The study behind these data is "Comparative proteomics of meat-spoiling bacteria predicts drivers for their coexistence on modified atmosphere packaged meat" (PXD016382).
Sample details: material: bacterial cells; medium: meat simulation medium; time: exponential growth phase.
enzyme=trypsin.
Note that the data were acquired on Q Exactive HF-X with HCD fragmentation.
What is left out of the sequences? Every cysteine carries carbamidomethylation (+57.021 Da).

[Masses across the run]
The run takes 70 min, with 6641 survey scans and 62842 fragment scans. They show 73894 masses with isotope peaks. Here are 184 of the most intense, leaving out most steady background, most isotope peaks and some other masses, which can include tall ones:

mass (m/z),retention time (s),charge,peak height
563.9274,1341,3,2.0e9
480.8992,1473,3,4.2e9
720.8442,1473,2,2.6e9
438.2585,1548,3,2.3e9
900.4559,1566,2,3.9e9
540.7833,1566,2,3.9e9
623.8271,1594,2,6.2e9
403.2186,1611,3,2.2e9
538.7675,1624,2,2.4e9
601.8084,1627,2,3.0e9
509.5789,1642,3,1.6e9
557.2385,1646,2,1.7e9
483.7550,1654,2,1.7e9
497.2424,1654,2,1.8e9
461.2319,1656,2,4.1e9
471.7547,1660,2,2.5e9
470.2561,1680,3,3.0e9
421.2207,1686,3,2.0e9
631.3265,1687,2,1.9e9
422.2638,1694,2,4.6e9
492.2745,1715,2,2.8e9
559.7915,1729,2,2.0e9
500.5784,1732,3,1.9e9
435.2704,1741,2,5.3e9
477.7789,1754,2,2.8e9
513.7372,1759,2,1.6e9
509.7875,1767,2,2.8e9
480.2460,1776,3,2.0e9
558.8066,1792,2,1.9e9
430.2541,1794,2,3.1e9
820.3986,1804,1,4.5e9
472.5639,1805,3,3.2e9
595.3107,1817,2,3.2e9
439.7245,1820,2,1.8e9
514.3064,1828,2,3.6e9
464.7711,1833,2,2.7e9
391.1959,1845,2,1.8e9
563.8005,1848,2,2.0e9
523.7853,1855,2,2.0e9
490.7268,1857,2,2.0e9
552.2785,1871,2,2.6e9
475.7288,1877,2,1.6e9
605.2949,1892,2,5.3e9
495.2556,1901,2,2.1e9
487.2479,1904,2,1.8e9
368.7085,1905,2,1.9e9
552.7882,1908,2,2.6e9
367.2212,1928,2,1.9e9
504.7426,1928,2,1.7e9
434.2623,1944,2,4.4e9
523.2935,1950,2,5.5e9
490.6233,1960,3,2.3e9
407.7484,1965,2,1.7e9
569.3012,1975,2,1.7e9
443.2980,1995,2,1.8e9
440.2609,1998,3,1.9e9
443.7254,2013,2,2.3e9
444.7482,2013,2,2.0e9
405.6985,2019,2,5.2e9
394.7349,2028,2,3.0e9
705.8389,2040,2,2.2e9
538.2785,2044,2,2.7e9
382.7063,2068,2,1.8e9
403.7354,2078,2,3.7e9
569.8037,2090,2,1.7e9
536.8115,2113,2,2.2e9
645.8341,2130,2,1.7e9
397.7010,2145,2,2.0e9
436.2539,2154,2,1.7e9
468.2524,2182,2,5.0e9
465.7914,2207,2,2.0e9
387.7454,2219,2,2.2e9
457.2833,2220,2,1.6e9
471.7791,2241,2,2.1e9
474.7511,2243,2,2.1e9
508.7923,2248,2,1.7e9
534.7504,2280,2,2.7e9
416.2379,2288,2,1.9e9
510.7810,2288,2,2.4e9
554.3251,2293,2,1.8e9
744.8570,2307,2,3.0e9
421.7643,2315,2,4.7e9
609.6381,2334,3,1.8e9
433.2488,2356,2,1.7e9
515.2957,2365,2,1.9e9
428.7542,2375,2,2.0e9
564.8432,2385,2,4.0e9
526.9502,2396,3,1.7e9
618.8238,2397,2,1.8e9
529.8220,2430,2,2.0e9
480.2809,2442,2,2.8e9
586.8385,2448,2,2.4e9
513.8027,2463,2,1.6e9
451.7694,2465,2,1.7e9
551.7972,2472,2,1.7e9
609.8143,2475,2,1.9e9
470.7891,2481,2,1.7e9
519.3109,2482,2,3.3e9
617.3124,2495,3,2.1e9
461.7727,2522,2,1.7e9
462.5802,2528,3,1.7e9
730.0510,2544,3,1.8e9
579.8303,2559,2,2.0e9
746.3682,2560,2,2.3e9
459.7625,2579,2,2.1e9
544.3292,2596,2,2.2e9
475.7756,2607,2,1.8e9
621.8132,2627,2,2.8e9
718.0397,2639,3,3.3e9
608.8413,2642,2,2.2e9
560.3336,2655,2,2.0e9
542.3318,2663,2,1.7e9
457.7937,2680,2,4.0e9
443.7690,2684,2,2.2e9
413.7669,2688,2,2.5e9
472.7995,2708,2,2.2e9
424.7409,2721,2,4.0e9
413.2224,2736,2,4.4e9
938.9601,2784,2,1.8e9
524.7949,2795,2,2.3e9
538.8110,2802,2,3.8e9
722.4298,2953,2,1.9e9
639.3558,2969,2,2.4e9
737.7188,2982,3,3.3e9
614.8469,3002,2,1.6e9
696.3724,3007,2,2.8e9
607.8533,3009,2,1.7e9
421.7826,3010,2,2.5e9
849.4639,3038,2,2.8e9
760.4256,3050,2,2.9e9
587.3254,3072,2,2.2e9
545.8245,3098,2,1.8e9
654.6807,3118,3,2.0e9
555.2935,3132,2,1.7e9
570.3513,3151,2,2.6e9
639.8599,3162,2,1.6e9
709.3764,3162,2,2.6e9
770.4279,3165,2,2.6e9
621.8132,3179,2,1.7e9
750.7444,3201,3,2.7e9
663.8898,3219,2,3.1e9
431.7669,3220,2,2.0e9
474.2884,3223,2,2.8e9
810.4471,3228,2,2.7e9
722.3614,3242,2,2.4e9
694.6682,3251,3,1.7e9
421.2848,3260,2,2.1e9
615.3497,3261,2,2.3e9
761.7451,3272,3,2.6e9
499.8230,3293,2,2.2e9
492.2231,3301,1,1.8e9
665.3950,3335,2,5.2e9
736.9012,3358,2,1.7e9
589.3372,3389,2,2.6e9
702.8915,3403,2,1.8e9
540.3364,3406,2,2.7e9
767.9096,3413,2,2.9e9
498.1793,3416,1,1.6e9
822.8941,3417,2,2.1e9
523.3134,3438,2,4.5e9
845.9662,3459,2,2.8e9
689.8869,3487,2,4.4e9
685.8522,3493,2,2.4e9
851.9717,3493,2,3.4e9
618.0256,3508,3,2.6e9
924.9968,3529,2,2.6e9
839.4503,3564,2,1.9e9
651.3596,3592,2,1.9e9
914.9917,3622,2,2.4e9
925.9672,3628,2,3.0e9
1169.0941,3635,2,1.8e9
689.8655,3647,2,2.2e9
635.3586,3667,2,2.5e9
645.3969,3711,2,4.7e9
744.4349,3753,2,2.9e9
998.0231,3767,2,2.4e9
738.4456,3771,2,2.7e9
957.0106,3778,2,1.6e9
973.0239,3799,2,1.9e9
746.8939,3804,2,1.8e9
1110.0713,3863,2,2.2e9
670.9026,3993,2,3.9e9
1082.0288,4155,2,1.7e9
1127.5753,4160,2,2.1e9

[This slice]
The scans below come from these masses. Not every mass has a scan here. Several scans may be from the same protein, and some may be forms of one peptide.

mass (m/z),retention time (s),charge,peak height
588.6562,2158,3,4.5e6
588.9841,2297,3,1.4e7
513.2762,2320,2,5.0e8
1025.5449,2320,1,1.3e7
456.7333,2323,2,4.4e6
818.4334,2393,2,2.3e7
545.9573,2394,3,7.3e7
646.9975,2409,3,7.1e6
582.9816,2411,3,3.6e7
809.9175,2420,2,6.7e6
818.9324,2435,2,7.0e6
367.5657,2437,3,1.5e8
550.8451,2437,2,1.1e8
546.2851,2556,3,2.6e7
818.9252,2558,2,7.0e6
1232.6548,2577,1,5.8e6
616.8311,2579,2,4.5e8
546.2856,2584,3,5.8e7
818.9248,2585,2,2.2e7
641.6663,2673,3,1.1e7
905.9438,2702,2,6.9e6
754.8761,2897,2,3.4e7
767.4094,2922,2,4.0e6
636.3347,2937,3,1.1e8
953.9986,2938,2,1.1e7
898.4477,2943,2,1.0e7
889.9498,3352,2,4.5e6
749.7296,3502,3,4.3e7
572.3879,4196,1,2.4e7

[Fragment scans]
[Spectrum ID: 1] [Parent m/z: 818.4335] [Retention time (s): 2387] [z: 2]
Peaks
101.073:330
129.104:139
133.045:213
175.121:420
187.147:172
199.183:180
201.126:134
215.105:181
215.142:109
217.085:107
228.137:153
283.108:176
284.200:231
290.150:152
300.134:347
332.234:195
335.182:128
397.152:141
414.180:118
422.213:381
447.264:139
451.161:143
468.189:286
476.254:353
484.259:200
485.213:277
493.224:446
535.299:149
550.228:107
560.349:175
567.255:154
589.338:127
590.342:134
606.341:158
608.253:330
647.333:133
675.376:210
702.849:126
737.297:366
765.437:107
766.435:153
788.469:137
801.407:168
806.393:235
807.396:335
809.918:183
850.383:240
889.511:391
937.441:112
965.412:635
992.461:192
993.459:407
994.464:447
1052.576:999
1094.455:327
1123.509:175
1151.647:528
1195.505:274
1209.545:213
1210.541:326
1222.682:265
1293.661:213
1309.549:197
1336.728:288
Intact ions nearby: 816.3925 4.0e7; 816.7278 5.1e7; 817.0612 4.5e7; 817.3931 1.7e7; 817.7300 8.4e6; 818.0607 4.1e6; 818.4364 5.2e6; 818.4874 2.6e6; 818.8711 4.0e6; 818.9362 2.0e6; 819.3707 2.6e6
Fragment ions:
* 101.073 = Imm-Q
* 129.104 = y1-H2O+
* 283.108 = b3-NH3+
* 300.134 = b3+
* 332.234 = y3+
* 397.152 = b4-NH3+
* 414.180 = b4+
* 447.264 = y4+
* 468.189 = b5-NH3+
* 485.213 = b5+
* 560.349 = y5+
* 567.255 = b6-NH3+
* 675.376 = y6+
* 788.469 = y7+
* 809.918 = p-NH3++
* 889.511 = y8+
* 1052.576 = y9+
* 1151.647 = y10+
* 1222.682 = y11+
* 1336.728 = y12+
First choice: NGQNAVYTIDIDGKK
Probability: 99%
Close rivals: none found
Source protein: Large ribosomal subunit protein bL25 (rplY, A0AAW9JXA6)

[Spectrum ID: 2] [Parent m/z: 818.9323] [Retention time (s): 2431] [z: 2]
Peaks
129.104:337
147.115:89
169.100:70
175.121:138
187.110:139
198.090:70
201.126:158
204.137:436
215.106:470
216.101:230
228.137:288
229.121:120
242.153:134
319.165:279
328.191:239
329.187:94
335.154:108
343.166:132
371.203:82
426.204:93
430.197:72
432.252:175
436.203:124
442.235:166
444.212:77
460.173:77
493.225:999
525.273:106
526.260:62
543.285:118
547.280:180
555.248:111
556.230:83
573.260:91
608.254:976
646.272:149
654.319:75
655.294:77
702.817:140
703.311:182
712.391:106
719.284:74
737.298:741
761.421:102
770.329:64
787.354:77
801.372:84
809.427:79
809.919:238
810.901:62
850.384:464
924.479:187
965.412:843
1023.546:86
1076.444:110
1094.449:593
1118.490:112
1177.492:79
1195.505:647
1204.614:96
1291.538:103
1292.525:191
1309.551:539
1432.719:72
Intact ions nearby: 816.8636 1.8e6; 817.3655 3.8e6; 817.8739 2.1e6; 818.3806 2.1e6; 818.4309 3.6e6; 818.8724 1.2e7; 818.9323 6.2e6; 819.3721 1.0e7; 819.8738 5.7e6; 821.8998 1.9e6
Fragment ions:
* 129.104 = y1-H2O+
* 147.115 = y1+
* 187.110 = y2-NH3+
* 204.137 = y2+
* 319.165 = y3+
* 432.252 = y4+
* 547.280 = y5+
* 761.421 = y7+
* 809.427 = p-H2O++
* 809.919 = p-NH3++
* 924.479 = y8+
* 1023.546 = y9+
* 1204.614 = b11+
* 1432.719 = b13+
First choice: KNGQNAVYTIDIDGK at M+1
Probability: 99%
Close rivals: none found
Source protein: Large ribosomal subunit protein bL25 (rplY, A0AAW9JXA6)

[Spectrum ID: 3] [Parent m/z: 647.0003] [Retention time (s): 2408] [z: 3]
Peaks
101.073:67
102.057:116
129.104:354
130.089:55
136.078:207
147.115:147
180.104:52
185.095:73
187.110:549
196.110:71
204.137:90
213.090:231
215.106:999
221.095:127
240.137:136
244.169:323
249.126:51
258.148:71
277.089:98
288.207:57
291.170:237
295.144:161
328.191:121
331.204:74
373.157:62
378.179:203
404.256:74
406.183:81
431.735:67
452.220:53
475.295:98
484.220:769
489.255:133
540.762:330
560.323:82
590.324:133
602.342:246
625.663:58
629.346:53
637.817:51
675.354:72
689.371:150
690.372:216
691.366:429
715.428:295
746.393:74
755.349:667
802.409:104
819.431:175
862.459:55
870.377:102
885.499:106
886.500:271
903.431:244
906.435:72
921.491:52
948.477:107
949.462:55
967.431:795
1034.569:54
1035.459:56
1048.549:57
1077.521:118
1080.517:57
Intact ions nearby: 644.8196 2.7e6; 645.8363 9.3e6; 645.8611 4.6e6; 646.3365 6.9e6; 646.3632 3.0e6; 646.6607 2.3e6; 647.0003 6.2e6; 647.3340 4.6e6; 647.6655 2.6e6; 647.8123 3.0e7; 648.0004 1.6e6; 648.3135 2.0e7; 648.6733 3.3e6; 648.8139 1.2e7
Fragment ions:
* 101.073 = Imm-Q
* 102.057 = Imm-E
* 129.104 = y1-H2O+
* 130.089 = y1-NH3+
* 147.115 = y1+
* 187.110 = y2-NH3+
* 204.137 = y2+
* 240.137 = internal-LSG-H2O
* 258.148 = internal-LSG
* 291.170 = y3+
* 373.157 = b3-NH3+
* 404.256 = y4+
* 431.735 = b7++
* 475.295 = y5+
* 489.255 = b4+
* 590.324 = y6+
* 602.342 = b5+
* 625.663 = p-CH4SO+++
* 691.366 = y7+
* 715.428 = b6+
* 802.409 = y8-NH3+
* 819.431 = y8+
* 862.459 = b7+
* 948.477 = y9+
* 1077.521 = y10+
First choice: KM[Oxidation]NVLLM[Oxidation]EEQTDALSGK
Probability: 99%
Close rivals: none found
Source protein: Large ribosomal subunit protein bL25 (rplY, A0AAW9JXA6)
Likely also present: DVLPDPM[Oxidation]YNSK, charge 2, m/z 647.81; its peaks: b2+ 215.106, b3+ 328.191, y6+ 755.349, y7+ 870.377, y8+ 967.431, y9+ 1080.517

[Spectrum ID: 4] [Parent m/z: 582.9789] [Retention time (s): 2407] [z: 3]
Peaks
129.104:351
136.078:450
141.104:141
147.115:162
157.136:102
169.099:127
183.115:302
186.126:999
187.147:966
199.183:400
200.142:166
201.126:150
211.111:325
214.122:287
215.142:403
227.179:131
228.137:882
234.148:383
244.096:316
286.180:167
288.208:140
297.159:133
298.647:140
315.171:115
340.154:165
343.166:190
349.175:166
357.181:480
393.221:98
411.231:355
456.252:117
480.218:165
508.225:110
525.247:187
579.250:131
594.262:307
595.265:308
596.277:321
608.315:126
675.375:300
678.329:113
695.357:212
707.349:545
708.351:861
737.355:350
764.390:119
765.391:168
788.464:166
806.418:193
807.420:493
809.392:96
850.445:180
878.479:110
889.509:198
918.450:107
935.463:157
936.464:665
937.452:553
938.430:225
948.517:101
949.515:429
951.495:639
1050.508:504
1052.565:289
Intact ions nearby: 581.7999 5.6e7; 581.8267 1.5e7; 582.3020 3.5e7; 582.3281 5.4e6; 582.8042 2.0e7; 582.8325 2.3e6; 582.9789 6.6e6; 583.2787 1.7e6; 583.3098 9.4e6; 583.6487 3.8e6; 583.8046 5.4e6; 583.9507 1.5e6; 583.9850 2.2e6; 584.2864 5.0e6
Fragment ions:
* 129.104 = y1-H2O+
* 136.078 = Imm-Y
* 147.115 = y1+
* 298.647 = b6++
* 508.225 = b5-NH3+
* 525.247 = b5+
* 579.250 = b6-NH3+
* 596.277 = b6+
* 675.375 = y6+
* 678.329 = b7-NH3+
* 695.357 = b7+
* 708.351 = b13++
* 788.464 = y7+
* 889.509 = y8+
* 1052.565 = y9+
First choice: KN[Ammonia-loss]GQNAVYTIDIDGKK
Probability: 30%
Close rivals: KNGQN[Ammonia-loss]AVYTIDIDGKK, probability 30%; KNGQ[Ammonia-loss]NAVYTIDIDGKK, probability 15%
Too few site-determining ions to place the modification firmly.
Source protein: Large ribosomal subunit protein bL25 (rplY, A0AAW9JXA6), if the peptide is right

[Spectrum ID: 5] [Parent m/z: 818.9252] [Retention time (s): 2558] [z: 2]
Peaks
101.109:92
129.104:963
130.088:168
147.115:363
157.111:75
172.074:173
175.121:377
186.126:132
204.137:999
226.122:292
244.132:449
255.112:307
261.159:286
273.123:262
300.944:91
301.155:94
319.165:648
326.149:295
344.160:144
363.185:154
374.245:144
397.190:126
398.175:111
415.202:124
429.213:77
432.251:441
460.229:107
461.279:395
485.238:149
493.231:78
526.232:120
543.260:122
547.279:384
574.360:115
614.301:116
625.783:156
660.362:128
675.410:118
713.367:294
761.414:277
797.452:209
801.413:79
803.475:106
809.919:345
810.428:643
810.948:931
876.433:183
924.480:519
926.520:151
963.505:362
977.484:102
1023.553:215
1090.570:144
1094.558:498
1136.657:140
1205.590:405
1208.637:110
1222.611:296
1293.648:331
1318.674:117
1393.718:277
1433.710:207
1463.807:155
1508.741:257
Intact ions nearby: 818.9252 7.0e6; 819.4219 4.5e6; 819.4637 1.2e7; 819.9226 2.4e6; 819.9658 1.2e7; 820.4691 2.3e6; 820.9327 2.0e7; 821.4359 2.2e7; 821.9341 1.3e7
Fragment ions:
* 101.109 = a1+
* 129.104 = y1-H2O+
* 130.088 = y1-NH3+
* 147.115 = y1+
* 186.126 = y2-H2O+
* 204.137 = y2+
* 226.122 = b2-H2O+
* 244.132 = b2+
* 301.155 = b3+
* 319.165 = y3+
* 429.213 = b4+
* 432.251 = y4+
* 526.232 = b5-NH3+
* 543.260 = b5+
* 547.279 = y5+
* 614.301 = b6+
* 660.362 = y6+
* 713.367 = b7+
* 761.414 = y7+
* 809.919 = p-H2O++
* 810.428 = p-H2O++ isotope
* 876.433 = b8+
* 924.480 = y8+
* 977.484 = b9+
* 1023.553 = y9+
* 1090.570 = b10+
* 1205.590 = b11+
* 1208.637 = y11+
* 1318.674 = b12+
* 1393.718 = y13+
* 1433.710 = b13+
* 1508.741 = y14+
First choice: KN[Deamidated]GQNAVYTIDIDGK
Probability: 99%
Close rivals: none found
Source protein: Large ribosomal subunit protein bL25 (rplY, A0AAW9JXA6)

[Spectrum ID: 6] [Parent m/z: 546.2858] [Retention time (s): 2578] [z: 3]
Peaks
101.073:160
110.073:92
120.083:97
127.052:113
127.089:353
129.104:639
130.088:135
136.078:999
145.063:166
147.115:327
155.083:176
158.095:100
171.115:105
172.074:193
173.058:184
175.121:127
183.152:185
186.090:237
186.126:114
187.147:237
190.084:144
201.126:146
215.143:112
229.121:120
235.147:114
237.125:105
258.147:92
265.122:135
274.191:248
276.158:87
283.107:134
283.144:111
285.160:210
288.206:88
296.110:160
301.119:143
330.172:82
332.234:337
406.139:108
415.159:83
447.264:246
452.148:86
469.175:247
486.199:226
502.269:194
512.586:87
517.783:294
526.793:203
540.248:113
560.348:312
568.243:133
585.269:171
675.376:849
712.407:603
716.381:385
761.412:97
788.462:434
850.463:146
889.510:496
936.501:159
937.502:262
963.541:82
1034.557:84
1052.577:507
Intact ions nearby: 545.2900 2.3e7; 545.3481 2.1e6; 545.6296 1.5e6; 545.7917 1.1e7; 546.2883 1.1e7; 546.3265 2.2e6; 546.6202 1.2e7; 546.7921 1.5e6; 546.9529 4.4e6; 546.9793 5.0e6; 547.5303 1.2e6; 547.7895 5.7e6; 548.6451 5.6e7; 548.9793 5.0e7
Relative to scan 1, the neutral mass is about 0.98 Da heavier. Recurring here: that scan's y3+, y4+, y5+, y6+, y7+, y8+ and y9+. Shifted by that mass: scan 1's b3+ to 301.119, b4+ to 415.159, b5+ to 486.199.
Fragment ions:
* 101.073 = Imm-Q
* 129.104 = y1-H2O+
* 130.088 = y1-NH3+
* 136.078 = Imm-Y
* 145.063 = a2+
* 147.115 = y1+
* 158.095 = internal-GQ-CO
* 171.115 = internal-AV
* 173.058 = b2+
* 186.090 = internal-GQ
* 186.126 = internal-GK
* 187.147 = internal-TI-CO
* 201.126 = internal-ID-CO
* 215.143 = internal-TI
* 229.121 = internal-ID
* 237.125 = internal-YT-CO
* 265.122 = internal-YT
* 283.107 = b3-H2O+
* 285.160 = internal-NAV
* 301.119 = b3+
* 330.172 = internal-TID
* 332.234 = y3+
* 415.159 = b4+
* 447.264 = y4+
* 469.175 = b5-NH3+
* 486.199 = b5+
* 517.783 = y9-H2O++
* 526.793 = y9++
* 560.348 = y5+
* 568.243 = b6-NH3+
* 585.269 = b6+
* 675.376 = y6+
* 761.412 = y14++
* 788.462 = y7+
* 889.510 = y8+
* 1034.557 = y9-H2O+
* 1052.577 = y9+
First choice: N[Deamidated]GQNAVYTIDIDGKK
Probability: 95%
Close rivals: none found
Source protein: Large ribosomal subunit protein bL25 (rplY, A0AAW9JXA6)

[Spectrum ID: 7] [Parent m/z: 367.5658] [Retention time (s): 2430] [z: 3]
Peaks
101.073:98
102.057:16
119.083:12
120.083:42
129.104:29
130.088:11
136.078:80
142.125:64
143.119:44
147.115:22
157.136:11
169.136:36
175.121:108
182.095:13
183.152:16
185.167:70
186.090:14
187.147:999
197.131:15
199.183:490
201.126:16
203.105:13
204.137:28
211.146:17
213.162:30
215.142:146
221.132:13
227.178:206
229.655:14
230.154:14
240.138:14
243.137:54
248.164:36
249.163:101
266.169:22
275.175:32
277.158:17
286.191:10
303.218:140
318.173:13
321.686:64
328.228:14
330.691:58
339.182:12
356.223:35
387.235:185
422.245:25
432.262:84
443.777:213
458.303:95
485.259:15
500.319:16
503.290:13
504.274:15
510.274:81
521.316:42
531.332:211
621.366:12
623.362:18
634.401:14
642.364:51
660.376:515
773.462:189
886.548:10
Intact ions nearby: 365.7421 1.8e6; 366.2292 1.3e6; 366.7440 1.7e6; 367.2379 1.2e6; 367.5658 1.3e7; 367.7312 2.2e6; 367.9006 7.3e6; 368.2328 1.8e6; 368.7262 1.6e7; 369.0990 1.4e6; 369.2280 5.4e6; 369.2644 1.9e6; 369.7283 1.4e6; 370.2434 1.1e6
Fragment ions:
* 102.057 = Imm-E
* 175.121 = y1+
* 187.147 = a2+
* 197.131 = b2-H2O+
* 199.183 = internal-IL-CO
* 215.142 = b2+
* 227.178 = internal-IL
* 243.137 = internal-LE
* 266.169 = y4++
* 286.191 = y2-NH3+
* 303.218 = y2+
* 321.686 = y5-H2O++
* 328.228 = b3+
* 330.691 = y5++
* 356.223 = internal-LLE
* 387.235 = y6++
* 432.262 = y3+
* 443.777 = y7++
* 500.319 = y8++
* 531.332 = y4+
* 642.364 = y5-H2O+
* 660.376 = y5+
* 773.462 = y6+
* 886.548 = y7+
First choice: TILLEVEKR
Probability: 99%
Close rivals: none found
Source protein: Large ribosomal subunit protein bL25 (rplY, A0AAW9JXA6)

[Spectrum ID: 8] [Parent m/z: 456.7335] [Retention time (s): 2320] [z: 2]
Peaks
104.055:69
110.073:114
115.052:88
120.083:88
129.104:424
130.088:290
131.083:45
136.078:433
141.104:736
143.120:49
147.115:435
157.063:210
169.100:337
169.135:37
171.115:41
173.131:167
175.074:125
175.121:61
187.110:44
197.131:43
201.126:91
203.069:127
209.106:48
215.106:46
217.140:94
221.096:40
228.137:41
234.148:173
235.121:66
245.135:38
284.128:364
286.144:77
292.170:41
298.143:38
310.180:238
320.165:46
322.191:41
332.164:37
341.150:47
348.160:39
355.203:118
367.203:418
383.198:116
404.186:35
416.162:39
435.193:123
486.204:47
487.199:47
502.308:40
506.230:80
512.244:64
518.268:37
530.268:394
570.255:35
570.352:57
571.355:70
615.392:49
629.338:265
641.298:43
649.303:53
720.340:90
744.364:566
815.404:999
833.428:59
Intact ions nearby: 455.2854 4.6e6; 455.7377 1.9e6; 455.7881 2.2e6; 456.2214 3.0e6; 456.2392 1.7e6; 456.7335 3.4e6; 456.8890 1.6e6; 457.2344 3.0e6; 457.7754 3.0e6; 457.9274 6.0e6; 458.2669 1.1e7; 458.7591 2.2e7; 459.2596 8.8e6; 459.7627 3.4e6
Fragment ions:
* 129.104 = y1-H2O+
* 130.088 = y1-NH3+
* 136.078 = Imm-Y
* 141.104 = a2+
* 147.115 = y1+
* 169.100 = b2+
* 187.110 = internal-DV-CO
* 215.106 = internal-DV
* 221.096 = internal-YG
* 284.128 = b3+
* 286.144 = internal-ADV
* 292.170 = y2-H2O+
* 310.180 = y2+
* 320.165 = internal-VYG
* 355.203 = a4+
* 367.203 = y3+
* 383.198 = b4+
* 435.193 = internal-DVYG
* 530.268 = y4+
* 629.338 = y5+
* 744.364 = y6+
* 815.404 = y7+
First choice: PADVYGYK
Probability: 99%
Close rivals: none found
Source protein: Large ribosomal subunit protein bL25 (rplY, A0AAW9JXA6)

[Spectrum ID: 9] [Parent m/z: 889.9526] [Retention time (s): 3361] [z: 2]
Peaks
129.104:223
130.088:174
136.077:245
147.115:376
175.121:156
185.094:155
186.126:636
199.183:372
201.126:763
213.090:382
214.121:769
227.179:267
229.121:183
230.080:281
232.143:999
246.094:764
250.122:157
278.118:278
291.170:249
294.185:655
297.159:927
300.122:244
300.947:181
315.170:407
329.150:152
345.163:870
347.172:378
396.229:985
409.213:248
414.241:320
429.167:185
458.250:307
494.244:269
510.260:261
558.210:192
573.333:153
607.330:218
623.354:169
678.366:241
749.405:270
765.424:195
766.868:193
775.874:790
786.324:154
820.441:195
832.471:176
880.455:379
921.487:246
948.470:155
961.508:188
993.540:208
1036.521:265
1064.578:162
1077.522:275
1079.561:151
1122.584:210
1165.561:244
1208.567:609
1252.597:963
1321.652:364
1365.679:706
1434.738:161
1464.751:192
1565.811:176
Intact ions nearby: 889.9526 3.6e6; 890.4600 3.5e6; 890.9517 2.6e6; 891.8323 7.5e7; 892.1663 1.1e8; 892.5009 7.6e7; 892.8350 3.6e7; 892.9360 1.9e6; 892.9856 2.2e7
Relative to scan 3, this peptide measures about 160.09 Da lighter. Shared peaks include scan 3's y1+, y3+, y9+ and y10+.
Fragment ions:
* 129.104 = y1-H2O+
* 130.088 = y1-NH3+
* 147.115 = y1+
* 186.126 = y2-H2O+
* 246.094 = b2+
* 291.170 = y3+
* 345.163 = b3+
* 458.250 = b4+
* 948.470 = y9+
* 1077.522 = y10+
* 1208.567 = y11+
* 1321.652 = y12+
* 1434.738 = y13+
First choice: MNVLLMEEQTDALSGK
Probability: 99%
Close rivals: none found
Source protein: Large ribosomal subunit protein bL25 (rplY, A0AAW9JXA6)

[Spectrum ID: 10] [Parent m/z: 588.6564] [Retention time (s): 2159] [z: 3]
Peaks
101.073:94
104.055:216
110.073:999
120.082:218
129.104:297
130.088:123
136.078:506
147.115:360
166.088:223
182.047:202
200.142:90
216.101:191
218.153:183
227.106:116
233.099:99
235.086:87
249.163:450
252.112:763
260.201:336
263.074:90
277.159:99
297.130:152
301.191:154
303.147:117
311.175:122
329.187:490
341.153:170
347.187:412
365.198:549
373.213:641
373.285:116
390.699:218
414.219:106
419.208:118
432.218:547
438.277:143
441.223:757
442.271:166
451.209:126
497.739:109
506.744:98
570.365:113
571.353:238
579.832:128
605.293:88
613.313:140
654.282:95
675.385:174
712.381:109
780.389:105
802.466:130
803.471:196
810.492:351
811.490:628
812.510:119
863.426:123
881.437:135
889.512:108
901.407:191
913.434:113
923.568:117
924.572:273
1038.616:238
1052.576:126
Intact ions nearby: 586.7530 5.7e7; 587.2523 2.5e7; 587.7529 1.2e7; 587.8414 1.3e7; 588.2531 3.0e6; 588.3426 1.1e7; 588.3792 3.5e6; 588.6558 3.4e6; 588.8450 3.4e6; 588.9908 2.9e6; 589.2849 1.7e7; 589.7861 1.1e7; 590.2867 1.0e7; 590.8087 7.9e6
Relative to scan 1, the neutral mass is about 128.09 Da heavier. Recurring here: that scan's y8+ and y9+. Shifted by that mass: that scan's b5+ to 613.313 (b6+ here).
Fragment ions:
* 101.073 = Imm-Q
* 129.104 = y1-H2O+
* 130.088 = y1-NH3+
* 136.078 = Imm-Y
* 147.115 = y1+
* 329.187 = y6-H2O++
* 613.313 = b6+
* 712.381 = b7+
* 889.512 = y8+
* 1052.576 = y9+
First choice: KNGQNAVYTIDIDGKK
Probability: 90%
Close rivals: none found
Source protein: Large ribosomal subunit protein bL25 (rplY, A0AAW9JXA6)
Likely also present: HNIPVLQPEK, charge 2, m/z 587.84; its peaks: b2+ 252.112, b3+ 365.198, y3+ 373.213, b7+ 802.466, y8+ 923.568

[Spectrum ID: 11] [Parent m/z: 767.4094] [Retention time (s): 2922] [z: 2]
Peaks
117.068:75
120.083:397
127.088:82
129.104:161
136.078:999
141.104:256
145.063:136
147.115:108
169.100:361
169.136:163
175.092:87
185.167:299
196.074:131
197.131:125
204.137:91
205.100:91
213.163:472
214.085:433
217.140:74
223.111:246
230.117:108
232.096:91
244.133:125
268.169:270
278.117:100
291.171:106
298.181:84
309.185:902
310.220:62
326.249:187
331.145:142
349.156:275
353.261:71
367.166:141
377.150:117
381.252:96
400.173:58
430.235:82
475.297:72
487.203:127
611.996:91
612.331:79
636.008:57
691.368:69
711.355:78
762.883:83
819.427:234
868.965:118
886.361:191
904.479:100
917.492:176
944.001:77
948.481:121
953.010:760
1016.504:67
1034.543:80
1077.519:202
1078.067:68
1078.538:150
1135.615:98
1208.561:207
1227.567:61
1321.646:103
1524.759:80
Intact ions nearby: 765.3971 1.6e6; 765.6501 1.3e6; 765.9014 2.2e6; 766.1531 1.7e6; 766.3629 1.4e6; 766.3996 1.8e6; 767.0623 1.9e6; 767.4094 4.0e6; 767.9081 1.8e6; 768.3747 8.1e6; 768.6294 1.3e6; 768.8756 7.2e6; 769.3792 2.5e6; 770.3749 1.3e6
Relative to scan 9, this peptide measures about 245.09 Da lighter. Shared peaks include scan 9's y1+, y3+, y9+, y10+, y11+ and y12+. Moved by the same mass: that scan's b4+ to 213.163 (b2+ here).
Fragment ions:
* 129.104 = y1-H2O+
* 147.115 = y1+
* 185.167 = a2+
* 204.137 = y2+
* 213.163 = b2+
* 291.171 = y3+
* 326.249 = b3+
* 475.297 = y5+
* 691.368 = y7+
* 819.427 = y8+
* 948.481 = y9+
* 1077.519 = y10+
* 1208.561 = y11+
* 1321.646 = y12+
First choice: VLLMEEQTDALSGK
Probability: 99%
Close rivals: none found
Source protein: Large ribosomal subunit protein bL25 (rplY, A0AAW9JXA6)

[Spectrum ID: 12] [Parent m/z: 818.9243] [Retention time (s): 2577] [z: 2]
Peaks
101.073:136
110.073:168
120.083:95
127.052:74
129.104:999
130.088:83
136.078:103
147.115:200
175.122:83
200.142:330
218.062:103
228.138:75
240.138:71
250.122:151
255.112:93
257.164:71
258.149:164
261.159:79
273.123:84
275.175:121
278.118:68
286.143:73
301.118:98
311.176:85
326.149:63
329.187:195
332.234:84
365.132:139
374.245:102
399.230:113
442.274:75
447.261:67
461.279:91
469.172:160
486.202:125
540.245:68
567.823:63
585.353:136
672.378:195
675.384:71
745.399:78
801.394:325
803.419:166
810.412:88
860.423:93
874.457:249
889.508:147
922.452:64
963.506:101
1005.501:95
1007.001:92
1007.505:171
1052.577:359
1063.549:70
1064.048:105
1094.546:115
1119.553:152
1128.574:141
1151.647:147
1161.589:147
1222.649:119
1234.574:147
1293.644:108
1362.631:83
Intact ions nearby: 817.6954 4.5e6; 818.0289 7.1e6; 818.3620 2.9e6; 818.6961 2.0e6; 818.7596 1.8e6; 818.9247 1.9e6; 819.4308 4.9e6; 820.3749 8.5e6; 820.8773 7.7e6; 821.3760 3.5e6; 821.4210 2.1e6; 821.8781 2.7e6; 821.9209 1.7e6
Same neutral mass as scan 6, at another charge and at about the same time. Recurring here: that scan's b3+, b5+, y1+, y3+, y4+, y8+ and y9+.
Fragment ions:
* 101.073 = Imm-Q
* 129.104 = y1-H2O+
* 130.088 = y1-NH3+
* 136.078 = Imm-Y
* 147.115 = y1+
* 273.123 = a3+
* 286.143 = internal-IDG
* 301.118 = b3+
* 332.234 = y3+
* 447.261 = y4+
* 469.172 = b5-NH3+
* 486.202 = b5+
* 810.412 = p-NH3++
* 889.508 = y8+
* 1052.577 = y9+
* 1151.647 = y10+
* 1362.631 = b13+
First choice: N[Deamidated]GQNAVYTIDIDGKK
Probability: 98%
Close rivals: none found
Source protein: Large ribosomal subunit protein bL25 (rplY, A0AAW9JXA6)

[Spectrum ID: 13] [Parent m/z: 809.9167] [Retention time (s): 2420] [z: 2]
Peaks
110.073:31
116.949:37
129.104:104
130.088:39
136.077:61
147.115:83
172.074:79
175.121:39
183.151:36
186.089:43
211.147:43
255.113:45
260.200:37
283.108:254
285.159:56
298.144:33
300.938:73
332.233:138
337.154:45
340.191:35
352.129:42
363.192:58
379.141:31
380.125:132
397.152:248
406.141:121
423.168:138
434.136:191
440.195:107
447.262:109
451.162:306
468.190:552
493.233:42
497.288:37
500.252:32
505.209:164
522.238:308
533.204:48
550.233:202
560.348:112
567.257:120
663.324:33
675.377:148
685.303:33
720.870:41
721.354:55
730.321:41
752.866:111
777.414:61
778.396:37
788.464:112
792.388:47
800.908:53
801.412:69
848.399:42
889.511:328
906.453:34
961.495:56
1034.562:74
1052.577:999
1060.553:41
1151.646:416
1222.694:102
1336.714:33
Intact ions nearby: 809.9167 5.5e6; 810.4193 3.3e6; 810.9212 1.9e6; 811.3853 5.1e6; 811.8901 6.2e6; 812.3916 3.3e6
Relative to scan 1, the neutral mass is about 17.03 Da lighter. The peaks in common include that scan's y4+, y5+, y6+, y7+, y8+, y9+, y10+ and y11+. Moved by the same mass: scan 1's b3+ to 283.108, b4+ to 397.152, b5+ to 468.190.
Fragment ions:
* 129.104 = y1-H2O+
* 130.088 = y1-NH3+
* 136.077 = Imm-Y
* 147.115 = y1+
* 172.074 = b2+
* 186.089 = internal-NA
* 255.113 = a3+
* 283.108 = b3+
* 285.159 = internal-NAV
* 332.233 = y3+
* 379.141 = b4-H2O+
* 380.125 = b4-NH3+
* 397.152 = b4+
* 440.195 = a5+
* 447.262 = y4+
* 451.162 = b5-NH3+
* 468.190 = b5+
* 493.233 = internal-YTID
* 550.233 = b6-NH3+
* 560.348 = y5+
* 567.257 = b6+
* 675.377 = y6+
* 730.321 = b7+
* 788.464 = y7+
* 800.908 = p-H2O++
* 801.412 = p-NH3++
* 889.511 = y8+
* 1034.562 = y9-H2O+
* 1052.577 = y9+
* 1151.646 = y10+
* 1222.694 = y11+
First choice: NGQ[Ammonia-loss]NAVYTIDIDGKK
Probability: 60%
Close rivals: N[Ammonia-loss]GQNAVYTIDIDGKK, probability 10%; NGQN[Ammonia-loss]AVYTIDIDGKK, probability 5%
Too few site-determining ions to place the modification firmly.
Source protein: Large ribosomal subunit protein bL25 (rplY, A0AAW9JXA6), if the peptide is right

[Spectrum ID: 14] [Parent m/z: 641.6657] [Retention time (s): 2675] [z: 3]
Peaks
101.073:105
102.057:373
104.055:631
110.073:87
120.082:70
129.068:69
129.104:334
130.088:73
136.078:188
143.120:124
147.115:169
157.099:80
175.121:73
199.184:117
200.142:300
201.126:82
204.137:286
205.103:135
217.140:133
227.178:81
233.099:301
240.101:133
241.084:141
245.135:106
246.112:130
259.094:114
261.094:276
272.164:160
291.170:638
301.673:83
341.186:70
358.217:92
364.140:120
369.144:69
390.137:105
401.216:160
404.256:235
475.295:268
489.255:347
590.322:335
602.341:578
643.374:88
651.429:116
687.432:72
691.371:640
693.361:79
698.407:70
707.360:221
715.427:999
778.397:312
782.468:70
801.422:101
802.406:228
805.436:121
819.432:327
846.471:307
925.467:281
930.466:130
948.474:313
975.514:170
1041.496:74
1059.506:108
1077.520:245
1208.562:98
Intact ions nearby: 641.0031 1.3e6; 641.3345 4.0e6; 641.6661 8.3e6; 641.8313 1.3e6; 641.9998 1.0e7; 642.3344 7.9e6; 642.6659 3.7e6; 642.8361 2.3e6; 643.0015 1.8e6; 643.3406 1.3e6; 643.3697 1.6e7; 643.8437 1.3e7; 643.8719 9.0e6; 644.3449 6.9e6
Compared with scan 3, the neutral mass is about 16.00 Da lighter. Recurring here: that scan's y3+, y4+, y5+, y6+, y7+, y8+, y9+ and y10+. Shifted by that mass: that scan's b7+ to 846.471.
Fragment ions:
* 101.073 = Imm-Q
* 102.057 = Imm-E
* 104.055 = Imm-M
* 129.104 = y1-H2O+
* 130.088 = y1-NH3+
* 147.115 = y1+
* 199.184 = internal-LL-CO
* 201.126 = internal-LS
* 204.137 = y2+
* 217.140 = internal-LM-CO
* 227.178 = internal-LL
* 233.099 = internal-ME-CO
* 241.084 = internal-EE-H2O
* 245.135 = internal-LM
* 259.094 = internal-EE
* 261.094 = internal-ME
* 272.164 = internal-ALS
* 291.170 = y3+
* 301.673 = b5++
* 358.217 = b6++
* 390.137 = internal-MEE
* 401.216 = y8-H2O++
* 404.256 = y4+
* 475.295 = y5+
* 489.255 = b4+
* 590.322 = y6+
* 602.341 = b5+
* 651.429 = b6-CH4SO+
* 687.432 = a6+
* 691.371 = y7+
* 698.407 = b6-NH3+
* 715.427 = b6+
* 782.468 = b7-CH4SO+
* 801.422 = y8-H2O+
* 802.406 = y8-NH3+
* 819.432 = y8+
* 846.471 = b7+
* 930.466 = y9-H2O+
* 948.474 = y9+
* 975.514 = b8+
* 1059.506 = y10-H2O+
* 1077.520 = y10+
* 1208.562 = y11+
First choice: KM[Oxidation]NVLLMEEQTDALSGK
Probability: 99%
Close rivals: none found
Source protein: Large ribosomal subunit protein bL25 (rplY, A0AAW9JXA6)

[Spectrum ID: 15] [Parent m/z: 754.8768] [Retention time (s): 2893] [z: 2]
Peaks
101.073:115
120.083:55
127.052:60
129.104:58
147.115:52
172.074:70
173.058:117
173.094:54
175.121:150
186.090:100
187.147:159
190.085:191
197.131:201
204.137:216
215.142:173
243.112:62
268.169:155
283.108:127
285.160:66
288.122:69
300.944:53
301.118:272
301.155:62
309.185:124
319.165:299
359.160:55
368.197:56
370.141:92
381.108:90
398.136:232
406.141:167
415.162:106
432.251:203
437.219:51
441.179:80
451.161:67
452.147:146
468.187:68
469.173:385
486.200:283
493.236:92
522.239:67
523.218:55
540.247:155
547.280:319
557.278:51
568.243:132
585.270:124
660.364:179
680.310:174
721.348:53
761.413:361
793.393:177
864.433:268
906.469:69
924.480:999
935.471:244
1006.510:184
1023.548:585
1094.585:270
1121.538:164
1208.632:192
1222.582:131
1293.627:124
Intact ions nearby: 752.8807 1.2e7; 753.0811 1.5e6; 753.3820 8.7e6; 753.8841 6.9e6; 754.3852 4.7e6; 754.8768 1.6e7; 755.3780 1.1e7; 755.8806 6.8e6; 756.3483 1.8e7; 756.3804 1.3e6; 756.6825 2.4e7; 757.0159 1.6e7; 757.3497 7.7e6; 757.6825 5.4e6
Compared with scan 12, the neutral mass is about 128.10 Da lighter. Recurring here: scan 12's b3+, b5+ and y1+. Moved by the same mass: scan 12's y3+ to 204.137 (y2+ here), y4+ to 319.165 (y3+ here), y8+ to 761.413 (y7+ here), y9+ to 924.480 (y8+ here), y10+ to 1023.548 (y9+ here).
Fragment ions:
* 101.073 = Imm-Q
* 129.104 = y1-H2O+
* 147.115 = y1+
* 173.058 = b2+
* 186.090 = internal-GQ
* 187.147 = internal-TI-CO
* 197.131 = internal-TI-H2O
* 204.137 = y2+
* 215.142 = internal-TI
* 243.112 = internal-QN
* 283.108 = b3-H2O+
* 285.160 = internal-NAV
* 301.118 = b3+
* 301.155 = y3-H2O+
* 319.165 = y3+
* 398.136 = b4-NH3+
* 415.162 = b4+
* 432.251 = y4+
* 468.187 = b5-H2O+
* 469.173 = b5-NH3+
* 486.200 = b5+
* 493.236 = internal-YTID
* 547.280 = y5+
* 557.278 = a6+
* 568.243 = b6-NH3+
* 585.270 = b6+
* 660.364 = y6+
* 761.413 = y7+
* 906.469 = y8-H2O+
* 924.480 = y8+
* 1023.548 = y9+
* 1094.585 = y10+
* 1208.632 = y11+
First choice: N[Deamidated]GQNAVYTIDIDGK
Probability: 95%
Close rivals: none found
Source protein: Large ribosomal subunit protein bL25 (rplY, A0AAW9JXA6)

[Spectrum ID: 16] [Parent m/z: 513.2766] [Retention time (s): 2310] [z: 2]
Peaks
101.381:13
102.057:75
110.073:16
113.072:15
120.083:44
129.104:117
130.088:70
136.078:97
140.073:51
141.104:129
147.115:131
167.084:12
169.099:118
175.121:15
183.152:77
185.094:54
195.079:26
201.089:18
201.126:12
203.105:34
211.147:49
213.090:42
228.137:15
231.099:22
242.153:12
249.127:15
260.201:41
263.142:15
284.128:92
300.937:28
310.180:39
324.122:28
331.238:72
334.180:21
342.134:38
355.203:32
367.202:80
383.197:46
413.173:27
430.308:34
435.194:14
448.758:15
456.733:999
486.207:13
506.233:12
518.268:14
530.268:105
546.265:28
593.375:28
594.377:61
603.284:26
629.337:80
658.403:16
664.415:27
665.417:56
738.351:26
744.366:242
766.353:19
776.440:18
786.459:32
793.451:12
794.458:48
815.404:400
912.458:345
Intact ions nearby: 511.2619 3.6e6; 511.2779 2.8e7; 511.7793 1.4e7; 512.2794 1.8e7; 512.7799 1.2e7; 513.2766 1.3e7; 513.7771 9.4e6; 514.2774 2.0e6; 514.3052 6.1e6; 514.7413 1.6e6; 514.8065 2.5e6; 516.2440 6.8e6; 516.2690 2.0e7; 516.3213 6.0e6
Relative to scan 8, the neutral mass is about 113.09 Da heavier. Recurring here: scan 8's y1+, y2+, y3+, y4+, y5+, y6+ and y7+.
Fragment ions:
* 129.104 = y1-H2O+
* 130.088 = y1-NH3+
* 136.078 = Imm-Y
* 141.104 = internal-PA-CO
* 147.115 = y1+
* 169.099 = internal-PA
* 183.152 = a2+
* 211.147 = b2+
* 263.142 = internal-VY
* 284.128 = internal-PAD
* 310.180 = y2+
* 367.202 = y3+
* 383.197 = internal-PADV
* 435.194 = internal-DVYG
* 456.733 = y8++
* 530.268 = y4+
* 546.265 = internal-PADVY
* 603.284 = internal-PADVYG
* 629.337 = y5+
* 744.366 = y6+
* 815.404 = y7+
* 912.458 = y8+
First choice: IPADVYGYK
Probability: 99%
Close rivals: none found
Source protein: Large ribosomal subunit protein bL25 (rplY, A0AAW9JXA6)

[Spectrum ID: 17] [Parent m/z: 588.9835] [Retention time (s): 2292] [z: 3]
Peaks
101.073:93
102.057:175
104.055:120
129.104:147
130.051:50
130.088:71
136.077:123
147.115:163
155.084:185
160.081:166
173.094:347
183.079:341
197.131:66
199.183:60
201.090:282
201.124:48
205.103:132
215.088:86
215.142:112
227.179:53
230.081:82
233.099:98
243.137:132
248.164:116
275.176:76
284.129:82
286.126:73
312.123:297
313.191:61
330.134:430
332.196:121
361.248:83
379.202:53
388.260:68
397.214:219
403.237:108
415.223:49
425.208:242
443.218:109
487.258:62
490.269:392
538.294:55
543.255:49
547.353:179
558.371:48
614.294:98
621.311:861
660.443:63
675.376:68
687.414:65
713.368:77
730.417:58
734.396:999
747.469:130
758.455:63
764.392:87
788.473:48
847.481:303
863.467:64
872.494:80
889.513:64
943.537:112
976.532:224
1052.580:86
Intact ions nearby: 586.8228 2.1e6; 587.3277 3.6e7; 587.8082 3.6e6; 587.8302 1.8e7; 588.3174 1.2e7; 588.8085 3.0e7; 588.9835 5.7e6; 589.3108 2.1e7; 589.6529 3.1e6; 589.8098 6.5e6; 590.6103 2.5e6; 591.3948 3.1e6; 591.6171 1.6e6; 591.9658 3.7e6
Relative to scan 10, the neutral mass is about 0.98 Da heavier. Shared peaks include that scan's y1+, y8+ and y9+. Shifted by that mass: that scan's b6+ to 614.294, b7+ to 713.368.
Fragment ions:
* 101.073 = Imm-Q
* 129.104 = y1-H2O+
* 130.088 = y1-NH3+
* 136.077 = Imm-Y
* 147.115 = y1+
* 284.129 = b3-NH3+
* 543.255 = b5+
* 614.294 = b6+
* 675.376 = y6+
* 713.368 = b7+
* 872.494 = y8-NH3+
* 889.513 = y8+
* 1052.580 = y9+
First choice: KN[Deamidated]GQNAVYTIDIDGKK
Probability: 80%
Close rivals: KNGQN[Deamidated]AVYTIDIDGKK, probability 5%
Too few site-determining ions to place the modification firmly.
Source protein: Large ribosomal subunit protein bL25 (rplY, A0AAW9JXA6)

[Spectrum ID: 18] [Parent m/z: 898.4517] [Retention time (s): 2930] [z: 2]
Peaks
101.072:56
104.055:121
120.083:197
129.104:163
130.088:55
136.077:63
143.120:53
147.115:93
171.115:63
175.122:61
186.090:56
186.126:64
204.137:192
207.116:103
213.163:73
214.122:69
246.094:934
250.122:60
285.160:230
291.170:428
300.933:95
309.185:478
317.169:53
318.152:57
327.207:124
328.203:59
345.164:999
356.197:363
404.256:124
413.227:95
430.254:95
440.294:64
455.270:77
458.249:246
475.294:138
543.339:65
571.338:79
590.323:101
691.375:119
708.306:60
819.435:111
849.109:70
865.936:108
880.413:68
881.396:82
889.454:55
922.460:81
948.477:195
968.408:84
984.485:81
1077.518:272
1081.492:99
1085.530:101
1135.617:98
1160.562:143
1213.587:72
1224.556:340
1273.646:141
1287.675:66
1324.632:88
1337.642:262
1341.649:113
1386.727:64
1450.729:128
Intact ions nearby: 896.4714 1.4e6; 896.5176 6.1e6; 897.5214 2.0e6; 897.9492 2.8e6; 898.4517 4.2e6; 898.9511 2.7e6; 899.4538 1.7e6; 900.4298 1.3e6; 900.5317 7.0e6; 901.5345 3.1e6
Fragment ions:
* 101.072 = Imm-Q
* 104.055 = Imm-M
* 129.104 = y1-H2O+
* 130.088 = y1-NH3+
* 147.115 = y1+
* 186.126 = y2-H2O+
* 204.137 = y2+
* 213.163 = internal-VL
* 214.122 = internal-NV
* 246.094 = b2+
* 291.170 = y3+
* 317.169 = a3+
* 327.207 = internal-NVL
* 345.164 = b3+
* 404.256 = y4+
* 430.254 = a4+
* 440.294 = internal-NVLL
* 458.249 = b4+
* 475.294 = y5+
* 543.339 = a5+
* 571.338 = b5+
* 590.323 = y6+
* 691.375 = y7+
* 819.435 = y8+
* 948.477 = y9+
* 1077.518 = y10+
* 1160.562 = y11-CH4SO+
* 1224.556 = y11+
* 1273.646 = y12-CH4SO+
* 1337.642 = y12+
* 1386.727 = y13-CH4SO+
* 1450.729 = y13+
First choice: MNVLLM[Oxidation]EEQTDALSGK at M+1
Probability: 99%
Close rivals: none found
Source protein: Large ribosomal subunit protein bL25 (rplY, A0AAW9JXA6)

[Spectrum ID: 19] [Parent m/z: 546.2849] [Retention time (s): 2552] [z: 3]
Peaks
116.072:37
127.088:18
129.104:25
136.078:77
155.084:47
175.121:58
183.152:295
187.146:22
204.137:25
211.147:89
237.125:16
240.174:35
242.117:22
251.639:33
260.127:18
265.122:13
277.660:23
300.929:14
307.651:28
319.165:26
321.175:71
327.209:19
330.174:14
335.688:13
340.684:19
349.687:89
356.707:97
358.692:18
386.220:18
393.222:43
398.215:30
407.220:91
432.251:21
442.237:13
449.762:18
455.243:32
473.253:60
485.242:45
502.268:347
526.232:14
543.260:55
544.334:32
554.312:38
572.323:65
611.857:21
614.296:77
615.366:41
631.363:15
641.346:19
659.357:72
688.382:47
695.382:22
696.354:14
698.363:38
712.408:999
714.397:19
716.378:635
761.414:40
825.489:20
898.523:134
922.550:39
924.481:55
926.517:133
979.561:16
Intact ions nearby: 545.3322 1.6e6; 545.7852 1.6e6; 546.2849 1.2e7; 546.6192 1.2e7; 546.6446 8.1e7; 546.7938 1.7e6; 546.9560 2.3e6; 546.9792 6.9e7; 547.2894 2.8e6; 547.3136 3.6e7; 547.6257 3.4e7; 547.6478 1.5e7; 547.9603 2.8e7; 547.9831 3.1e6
The same neutral mass as scan 5, at another charge and at about the same time. Shared peaks include that scan's b5+, b6+, y2+, y3+, y4+, y7+ and y8+.
Fragment ions:
* 129.104 = y1-H2O+
* 136.078 = Imm-Y
* 204.137 = y2+
* 307.651 = b6++
* 319.165 = y3+
* 432.251 = y4+
* 526.232 = b5-NH3+
* 543.260 = b5+
* 614.296 = b6+
* 761.414 = y7+
* 924.481 = y8+
First choice: KN[Deamidated]GQNAVYTIDIDGK
Probability: 75%
Close rivals: KNGQN[Deamidated]AVYTIDIDGK, probability 5%
Too few site-determining ions to place the modification firmly.
Source protein: Large ribosomal subunit protein bL25 (rplY, A0AAW9JXA6), if the peptide is right

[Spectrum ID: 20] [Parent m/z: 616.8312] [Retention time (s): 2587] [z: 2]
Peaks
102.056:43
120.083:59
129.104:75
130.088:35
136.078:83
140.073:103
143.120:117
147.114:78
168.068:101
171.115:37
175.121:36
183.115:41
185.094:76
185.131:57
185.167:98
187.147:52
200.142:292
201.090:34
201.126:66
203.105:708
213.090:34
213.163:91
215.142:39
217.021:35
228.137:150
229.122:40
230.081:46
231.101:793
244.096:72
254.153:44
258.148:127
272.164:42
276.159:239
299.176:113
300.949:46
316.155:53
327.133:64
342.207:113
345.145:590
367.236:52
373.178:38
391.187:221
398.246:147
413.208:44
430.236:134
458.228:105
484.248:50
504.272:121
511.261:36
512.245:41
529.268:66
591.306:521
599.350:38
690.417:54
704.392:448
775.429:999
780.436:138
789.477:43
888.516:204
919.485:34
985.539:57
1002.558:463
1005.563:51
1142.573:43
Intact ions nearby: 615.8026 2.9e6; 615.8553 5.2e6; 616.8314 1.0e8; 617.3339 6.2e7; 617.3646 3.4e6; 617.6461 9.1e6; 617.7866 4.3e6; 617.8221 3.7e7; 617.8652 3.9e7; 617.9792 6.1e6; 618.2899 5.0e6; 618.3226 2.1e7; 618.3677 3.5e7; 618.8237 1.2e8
Fragment ions:
* 102.056 = Imm-E
* 129.104 = y1-H2O+
* 130.088 = y1-NH3+
* 147.114 = y1+
* 183.115 = internal-IS-H2O
* 185.131 = internal-IA
* 200.142 = internal-NI-CO
* 201.126 = internal-IS
* 203.105 = a2+
* 213.090 = b2-H2O+
* 228.137 = internal-NI
* 229.122 = internal-ID
* 231.101 = b2+
* 244.096 = internal-EN
* 254.153 = internal-AIS-H2O
* 258.148 = y2-H2O+
* 272.164 = internal-AIS
* 276.159 = y2+
* 299.176 = internal-NIA
* 316.155 = internal-SID
* 327.133 = b3-H2O+
* 345.145 = b3+
* 373.178 = y3-H2O+
* 391.187 = y3+
* 430.236 = a4+
* 458.228 = b4+
* 504.272 = y4+
* 511.261 = b5-H2O+
* 512.245 = b5-NH3+
* 529.268 = b5+
* 591.306 = y5+
* 704.392 = y6+
* 775.429 = y7+
* 888.516 = y8+
* 985.539 = y9-NH3+
* 1002.558 = y9+
First choice: TENIAISIDEK
Probability: 99%
Close rivals: none found
Source protein: Large ribosomal subunit protein bL25 (rplY, A0AAW9JXA6)

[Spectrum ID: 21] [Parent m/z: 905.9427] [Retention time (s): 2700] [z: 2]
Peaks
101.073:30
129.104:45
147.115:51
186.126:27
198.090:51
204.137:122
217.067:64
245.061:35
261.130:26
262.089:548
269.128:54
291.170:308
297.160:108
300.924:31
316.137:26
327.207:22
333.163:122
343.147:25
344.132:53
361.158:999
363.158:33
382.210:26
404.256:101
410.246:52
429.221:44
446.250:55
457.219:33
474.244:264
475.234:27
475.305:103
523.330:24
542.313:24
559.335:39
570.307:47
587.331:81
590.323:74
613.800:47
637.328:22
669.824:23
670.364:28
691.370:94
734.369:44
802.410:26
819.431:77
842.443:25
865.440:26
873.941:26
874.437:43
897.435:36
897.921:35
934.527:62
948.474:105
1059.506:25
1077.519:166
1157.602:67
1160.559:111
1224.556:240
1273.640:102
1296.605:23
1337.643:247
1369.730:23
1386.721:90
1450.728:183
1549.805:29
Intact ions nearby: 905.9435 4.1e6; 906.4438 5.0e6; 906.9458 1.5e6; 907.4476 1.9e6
Relative to scan 9, this peptide measures about 31.98 Da heavier. Shared peaks include that scan's y1+, y3+, y9+ and y10+.
Fragment ions:
* 101.073 = Imm-Q
* 129.104 = y1-H2O+
* 147.115 = y1+
* 186.126 = y2-H2O+
* 198.090 = b2-CH4SO+
* 204.137 = y2+
* 245.061 = b2-NH3+
* 261.130 = internal-LM[Oxidation]
* 262.089 = b2+
* 291.170 = y3+
* 297.160 = b3-CH4SO+
* 327.207 = internal-NVL
* 333.163 = a3+
* 343.147 = b3-H2O+
* 344.132 = b3-NH3+
* 361.158 = b3+
* 404.256 = y4+
* 410.246 = b4-CH4SO+
* 446.250 = a4+
* 457.219 = b4-NH3+
* 474.244 = b4+
* 523.330 = b5-CH4SO+
* 559.335 = a5+
* 570.307 = b5-NH3+
* 587.331 = b5+
* 590.323 = y6+
* 670.364 = b6-CH4SO+
* 691.370 = y7+
* 734.369 = b6+
* 802.410 = y8-NH3+
* 819.431 = y8+
* 873.941 = p-CH4SO++
* 874.437 = p-CH4SO++ isotope
* 897.435 = p-NH3++
* 948.474 = y9+
* 1059.506 = y10-H2O+
* 1077.519 = y10+
* 1160.559 = y11-CH4SO+
* 1224.556 = y11+
* 1273.640 = y12-CH4SO+
* 1337.643 = y12+
* 1386.721 = y13-CH4SO+
* 1450.728 = y13+
* 1549.805 = y14+
First choice: M[Oxidation]NVLLM[Oxidation]EEQTDALSGK
Probability: 99%
Close rivals: none found
Source protein: Large ribosomal subunit protein bL25 (rplY, A0AAW9JXA6)

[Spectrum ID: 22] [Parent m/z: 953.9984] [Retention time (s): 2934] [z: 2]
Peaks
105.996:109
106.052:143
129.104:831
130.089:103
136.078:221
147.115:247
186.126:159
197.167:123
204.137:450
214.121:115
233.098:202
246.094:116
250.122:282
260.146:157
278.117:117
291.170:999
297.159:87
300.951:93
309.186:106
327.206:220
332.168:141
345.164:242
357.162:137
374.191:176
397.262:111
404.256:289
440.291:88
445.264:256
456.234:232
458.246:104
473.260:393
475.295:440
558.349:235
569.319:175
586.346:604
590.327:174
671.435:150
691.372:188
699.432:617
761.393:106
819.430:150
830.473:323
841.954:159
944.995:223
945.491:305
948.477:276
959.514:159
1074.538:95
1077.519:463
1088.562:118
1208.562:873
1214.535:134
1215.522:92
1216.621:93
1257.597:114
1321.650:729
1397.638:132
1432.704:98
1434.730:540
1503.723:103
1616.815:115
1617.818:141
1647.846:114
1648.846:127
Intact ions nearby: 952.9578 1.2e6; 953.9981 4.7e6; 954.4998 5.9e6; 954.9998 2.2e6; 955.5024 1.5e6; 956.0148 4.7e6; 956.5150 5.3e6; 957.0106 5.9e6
Relative to scan 14, this peptide measures about 15.99 Da lighter. Shared peaks include that scan's y4+, y5+, y6+, y7+, y8+, y9+, y10+ and y11+. Shifted by that mass: scan 14's b4+ to 473.260, b5+ to 586.346, b6+ to 699.432, b7+ to 830.473, b8+ to 959.514.
Fragment ions:
* 129.104 = y1-H2O+
* 130.089 = y1-NH3+
* 147.115 = y1+
* 186.126 = y2-H2O+
* 204.137 = y2+
* 214.121 = internal-NV
* 246.094 = internal-MN
* 260.146 = b2+
* 291.170 = y3+
* 327.206 = internal-NVL
* 345.164 = internal-MNV
* 357.162 = b3-NH3+
* 374.191 = b3+
* 404.256 = y4+
* 440.291 = internal-NVLL
* 445.264 = a4+
* 456.234 = b4-NH3+
* 458.246 = internal-MNVL
* 473.260 = b4+
* 475.295 = y5+
* 558.349 = a5+
* 569.319 = b5-NH3+
* 586.346 = b5+
* 590.327 = y6+
* 671.435 = a6+
* 691.372 = y7+
* 699.432 = b6+
* 819.430 = y8+
* 830.473 = b7+
* 944.995 = p-H2O++
* 945.491 = p-NH3++
* 948.477 = y9+
* 959.514 = b8+
* 1077.519 = y10+
* 1088.562 = b9+
* 1208.562 = y11+
* 1216.621 = b10+
* 1321.650 = y12+
* 1432.704 = b12+
* 1434.730 = y13+
* 1616.815 = b14+
* 1617.818 = b14+ isotope
* 1647.846 = y15+
* 1648.846 = y15+ isotope
First choice: KMNVLLMEEQTDALSGK
Probability: 99%
Close rivals: none found
Source protein: Large ribosomal subunit protein bL25 (rplY, A0AAW9JXA6)

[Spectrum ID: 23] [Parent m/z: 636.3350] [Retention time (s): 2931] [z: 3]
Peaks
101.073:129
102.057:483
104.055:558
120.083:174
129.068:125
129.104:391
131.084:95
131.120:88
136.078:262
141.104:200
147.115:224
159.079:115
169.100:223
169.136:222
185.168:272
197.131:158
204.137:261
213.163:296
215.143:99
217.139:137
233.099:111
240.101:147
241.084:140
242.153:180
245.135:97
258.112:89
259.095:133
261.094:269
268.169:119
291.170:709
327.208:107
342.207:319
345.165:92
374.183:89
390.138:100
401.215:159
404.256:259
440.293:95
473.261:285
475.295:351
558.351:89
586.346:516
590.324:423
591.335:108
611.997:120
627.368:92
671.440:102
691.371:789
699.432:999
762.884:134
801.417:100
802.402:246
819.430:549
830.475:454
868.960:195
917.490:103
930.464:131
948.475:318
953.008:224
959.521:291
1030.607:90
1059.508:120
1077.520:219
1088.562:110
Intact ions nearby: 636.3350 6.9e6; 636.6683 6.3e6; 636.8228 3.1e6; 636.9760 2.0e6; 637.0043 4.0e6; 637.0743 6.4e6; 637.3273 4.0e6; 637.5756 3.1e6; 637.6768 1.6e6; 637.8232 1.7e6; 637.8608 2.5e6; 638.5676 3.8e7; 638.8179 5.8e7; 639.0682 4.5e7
Same neutral mass as scan 22, at another charge and at about the same time. The peaks in common include that scan's y3+, y4+, y5+, y6+, y7+, y8+, y9+ and y10+.
Fragment ions:
* 101.073 = Imm-Q
* 102.057 = Imm-E
* 104.055 = Imm-M
* 129.104 = y1-H2O+
* 147.115 = y1+
* 185.168 = internal-VL-CO
* 204.137 = y2+
* 213.163 = internal-VL
* 217.139 = internal-LM-CO
* 233.099 = internal-ME-CO
* 240.101 = internal-EQ-H2O
* 241.084 = internal-EE-H2O
* 245.135 = internal-LM
* 258.112 = internal-EQ
* 259.095 = internal-EE
* 261.094 = internal-ME
* 291.170 = y3+
* 327.208 = internal-NVL
* 345.165 = internal-MNV
* 390.138 = internal-MEE
* 401.215 = y8-H2O++
* 404.256 = y4+
* 440.293 = internal-NVLL
* 473.261 = b4+
* 475.295 = y5+
* 558.351 = a5+
* 586.346 = b5+
* 590.324 = y6+
* 671.440 = a6+
* 691.371 = y7+
* 699.432 = b6+
* 801.417 = y8-H2O+
* 802.402 = y8-NH3+
* 819.430 = y8+
* 830.475 = b7+
* 930.464 = y9-H2O+
* 948.475 = y9+
* 959.521 = b8+
* 1059.508 = y10-H2O+
* 1077.520 = y10+
* 1088.562 = b9+
First choice: KMNVLLMEEQTDALSGK
Probability: 99%
Close rivals: none found
Source protein: Large ribosomal subunit protein bL25 (rplY, A0AAW9JXA6)

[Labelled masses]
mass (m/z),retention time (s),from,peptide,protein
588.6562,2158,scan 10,KNGQNAVYTIDIDGKK,rplY
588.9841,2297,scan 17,KN[Deamidated]GQNAVYTIDIDGKK (site uncertain),rplY
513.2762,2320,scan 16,IPADVYGYK,rplY
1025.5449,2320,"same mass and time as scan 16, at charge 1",IPADVYGYK,rplY
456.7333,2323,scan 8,PADVYGYK,rplY
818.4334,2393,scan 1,NGQNAVYTIDIDGKK,rplY
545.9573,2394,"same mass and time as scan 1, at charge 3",NGQNAVYTIDIDGKK,rplY
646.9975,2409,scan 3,KM[Oxidation]NVLLM[Oxidation]EEQTDALSGK,rplY
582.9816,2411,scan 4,KN[Ammonia-loss]GQNAVYTIDIDGKK (only a guess),"rplY, if the peptide is right"
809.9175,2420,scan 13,NGQ[Ammonia-loss]NAVYTIDIDGKK (uncertain),"rplY, if the peptide is right"
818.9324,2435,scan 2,KNGQNAVYTIDIDGK at M+1,rplY
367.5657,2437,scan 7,TILLEVEKR,rplY
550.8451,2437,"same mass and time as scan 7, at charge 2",TILLEVEKR,rplY
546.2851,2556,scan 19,KN[Deamidated]GQNAVYTIDIDGK (uncertain),"rplY, if the peptide is right"
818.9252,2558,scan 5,KN[Deamidated]GQNAVYTIDIDGK,rplY
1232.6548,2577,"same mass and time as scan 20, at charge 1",TENIAISIDEK,rplY
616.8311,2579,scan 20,TENIAISIDEK,rplY
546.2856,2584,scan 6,N[Deamidated]GQNAVYTIDIDGKK,rplY
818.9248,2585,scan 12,N[Deamidated]GQNAVYTIDIDGKK,rplY
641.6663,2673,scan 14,KM[Oxidation]NVLLMEEQTDALSGK,rplY
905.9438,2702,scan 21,M[Oxidation]NVLLM[Oxidation]EEQTDALSGK,rplY
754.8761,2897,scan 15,N[Deamidated]GQNAVYTIDIDGK,rplY
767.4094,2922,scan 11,VLLMEEQTDALSGK,rplY
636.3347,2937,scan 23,KMNVLLMEEQTDALSGK,rplY
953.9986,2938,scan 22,KMNVLLMEEQTDALSGK,rplY
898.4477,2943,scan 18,MNVLLM[Oxidation]EEQTDALSGK at M+1,rplY
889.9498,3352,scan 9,MNVLLMEEQTDALSGK,rplY
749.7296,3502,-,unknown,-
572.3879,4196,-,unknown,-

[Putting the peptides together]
- Scans 1, 2, 3, 5, 6, 7, 8, 9, 10, 11, 12, 14, 15, 16, 17, 18, 20, 21, 22 and 23: 11 peptides of Large ribosomal subunit protein bL25 (rplY, A0AAW9JXA6). These scans cover residues 2-10, 27-46 and 54-85 of its 196 residues. Scans 4, 13 and 19 may belong here too.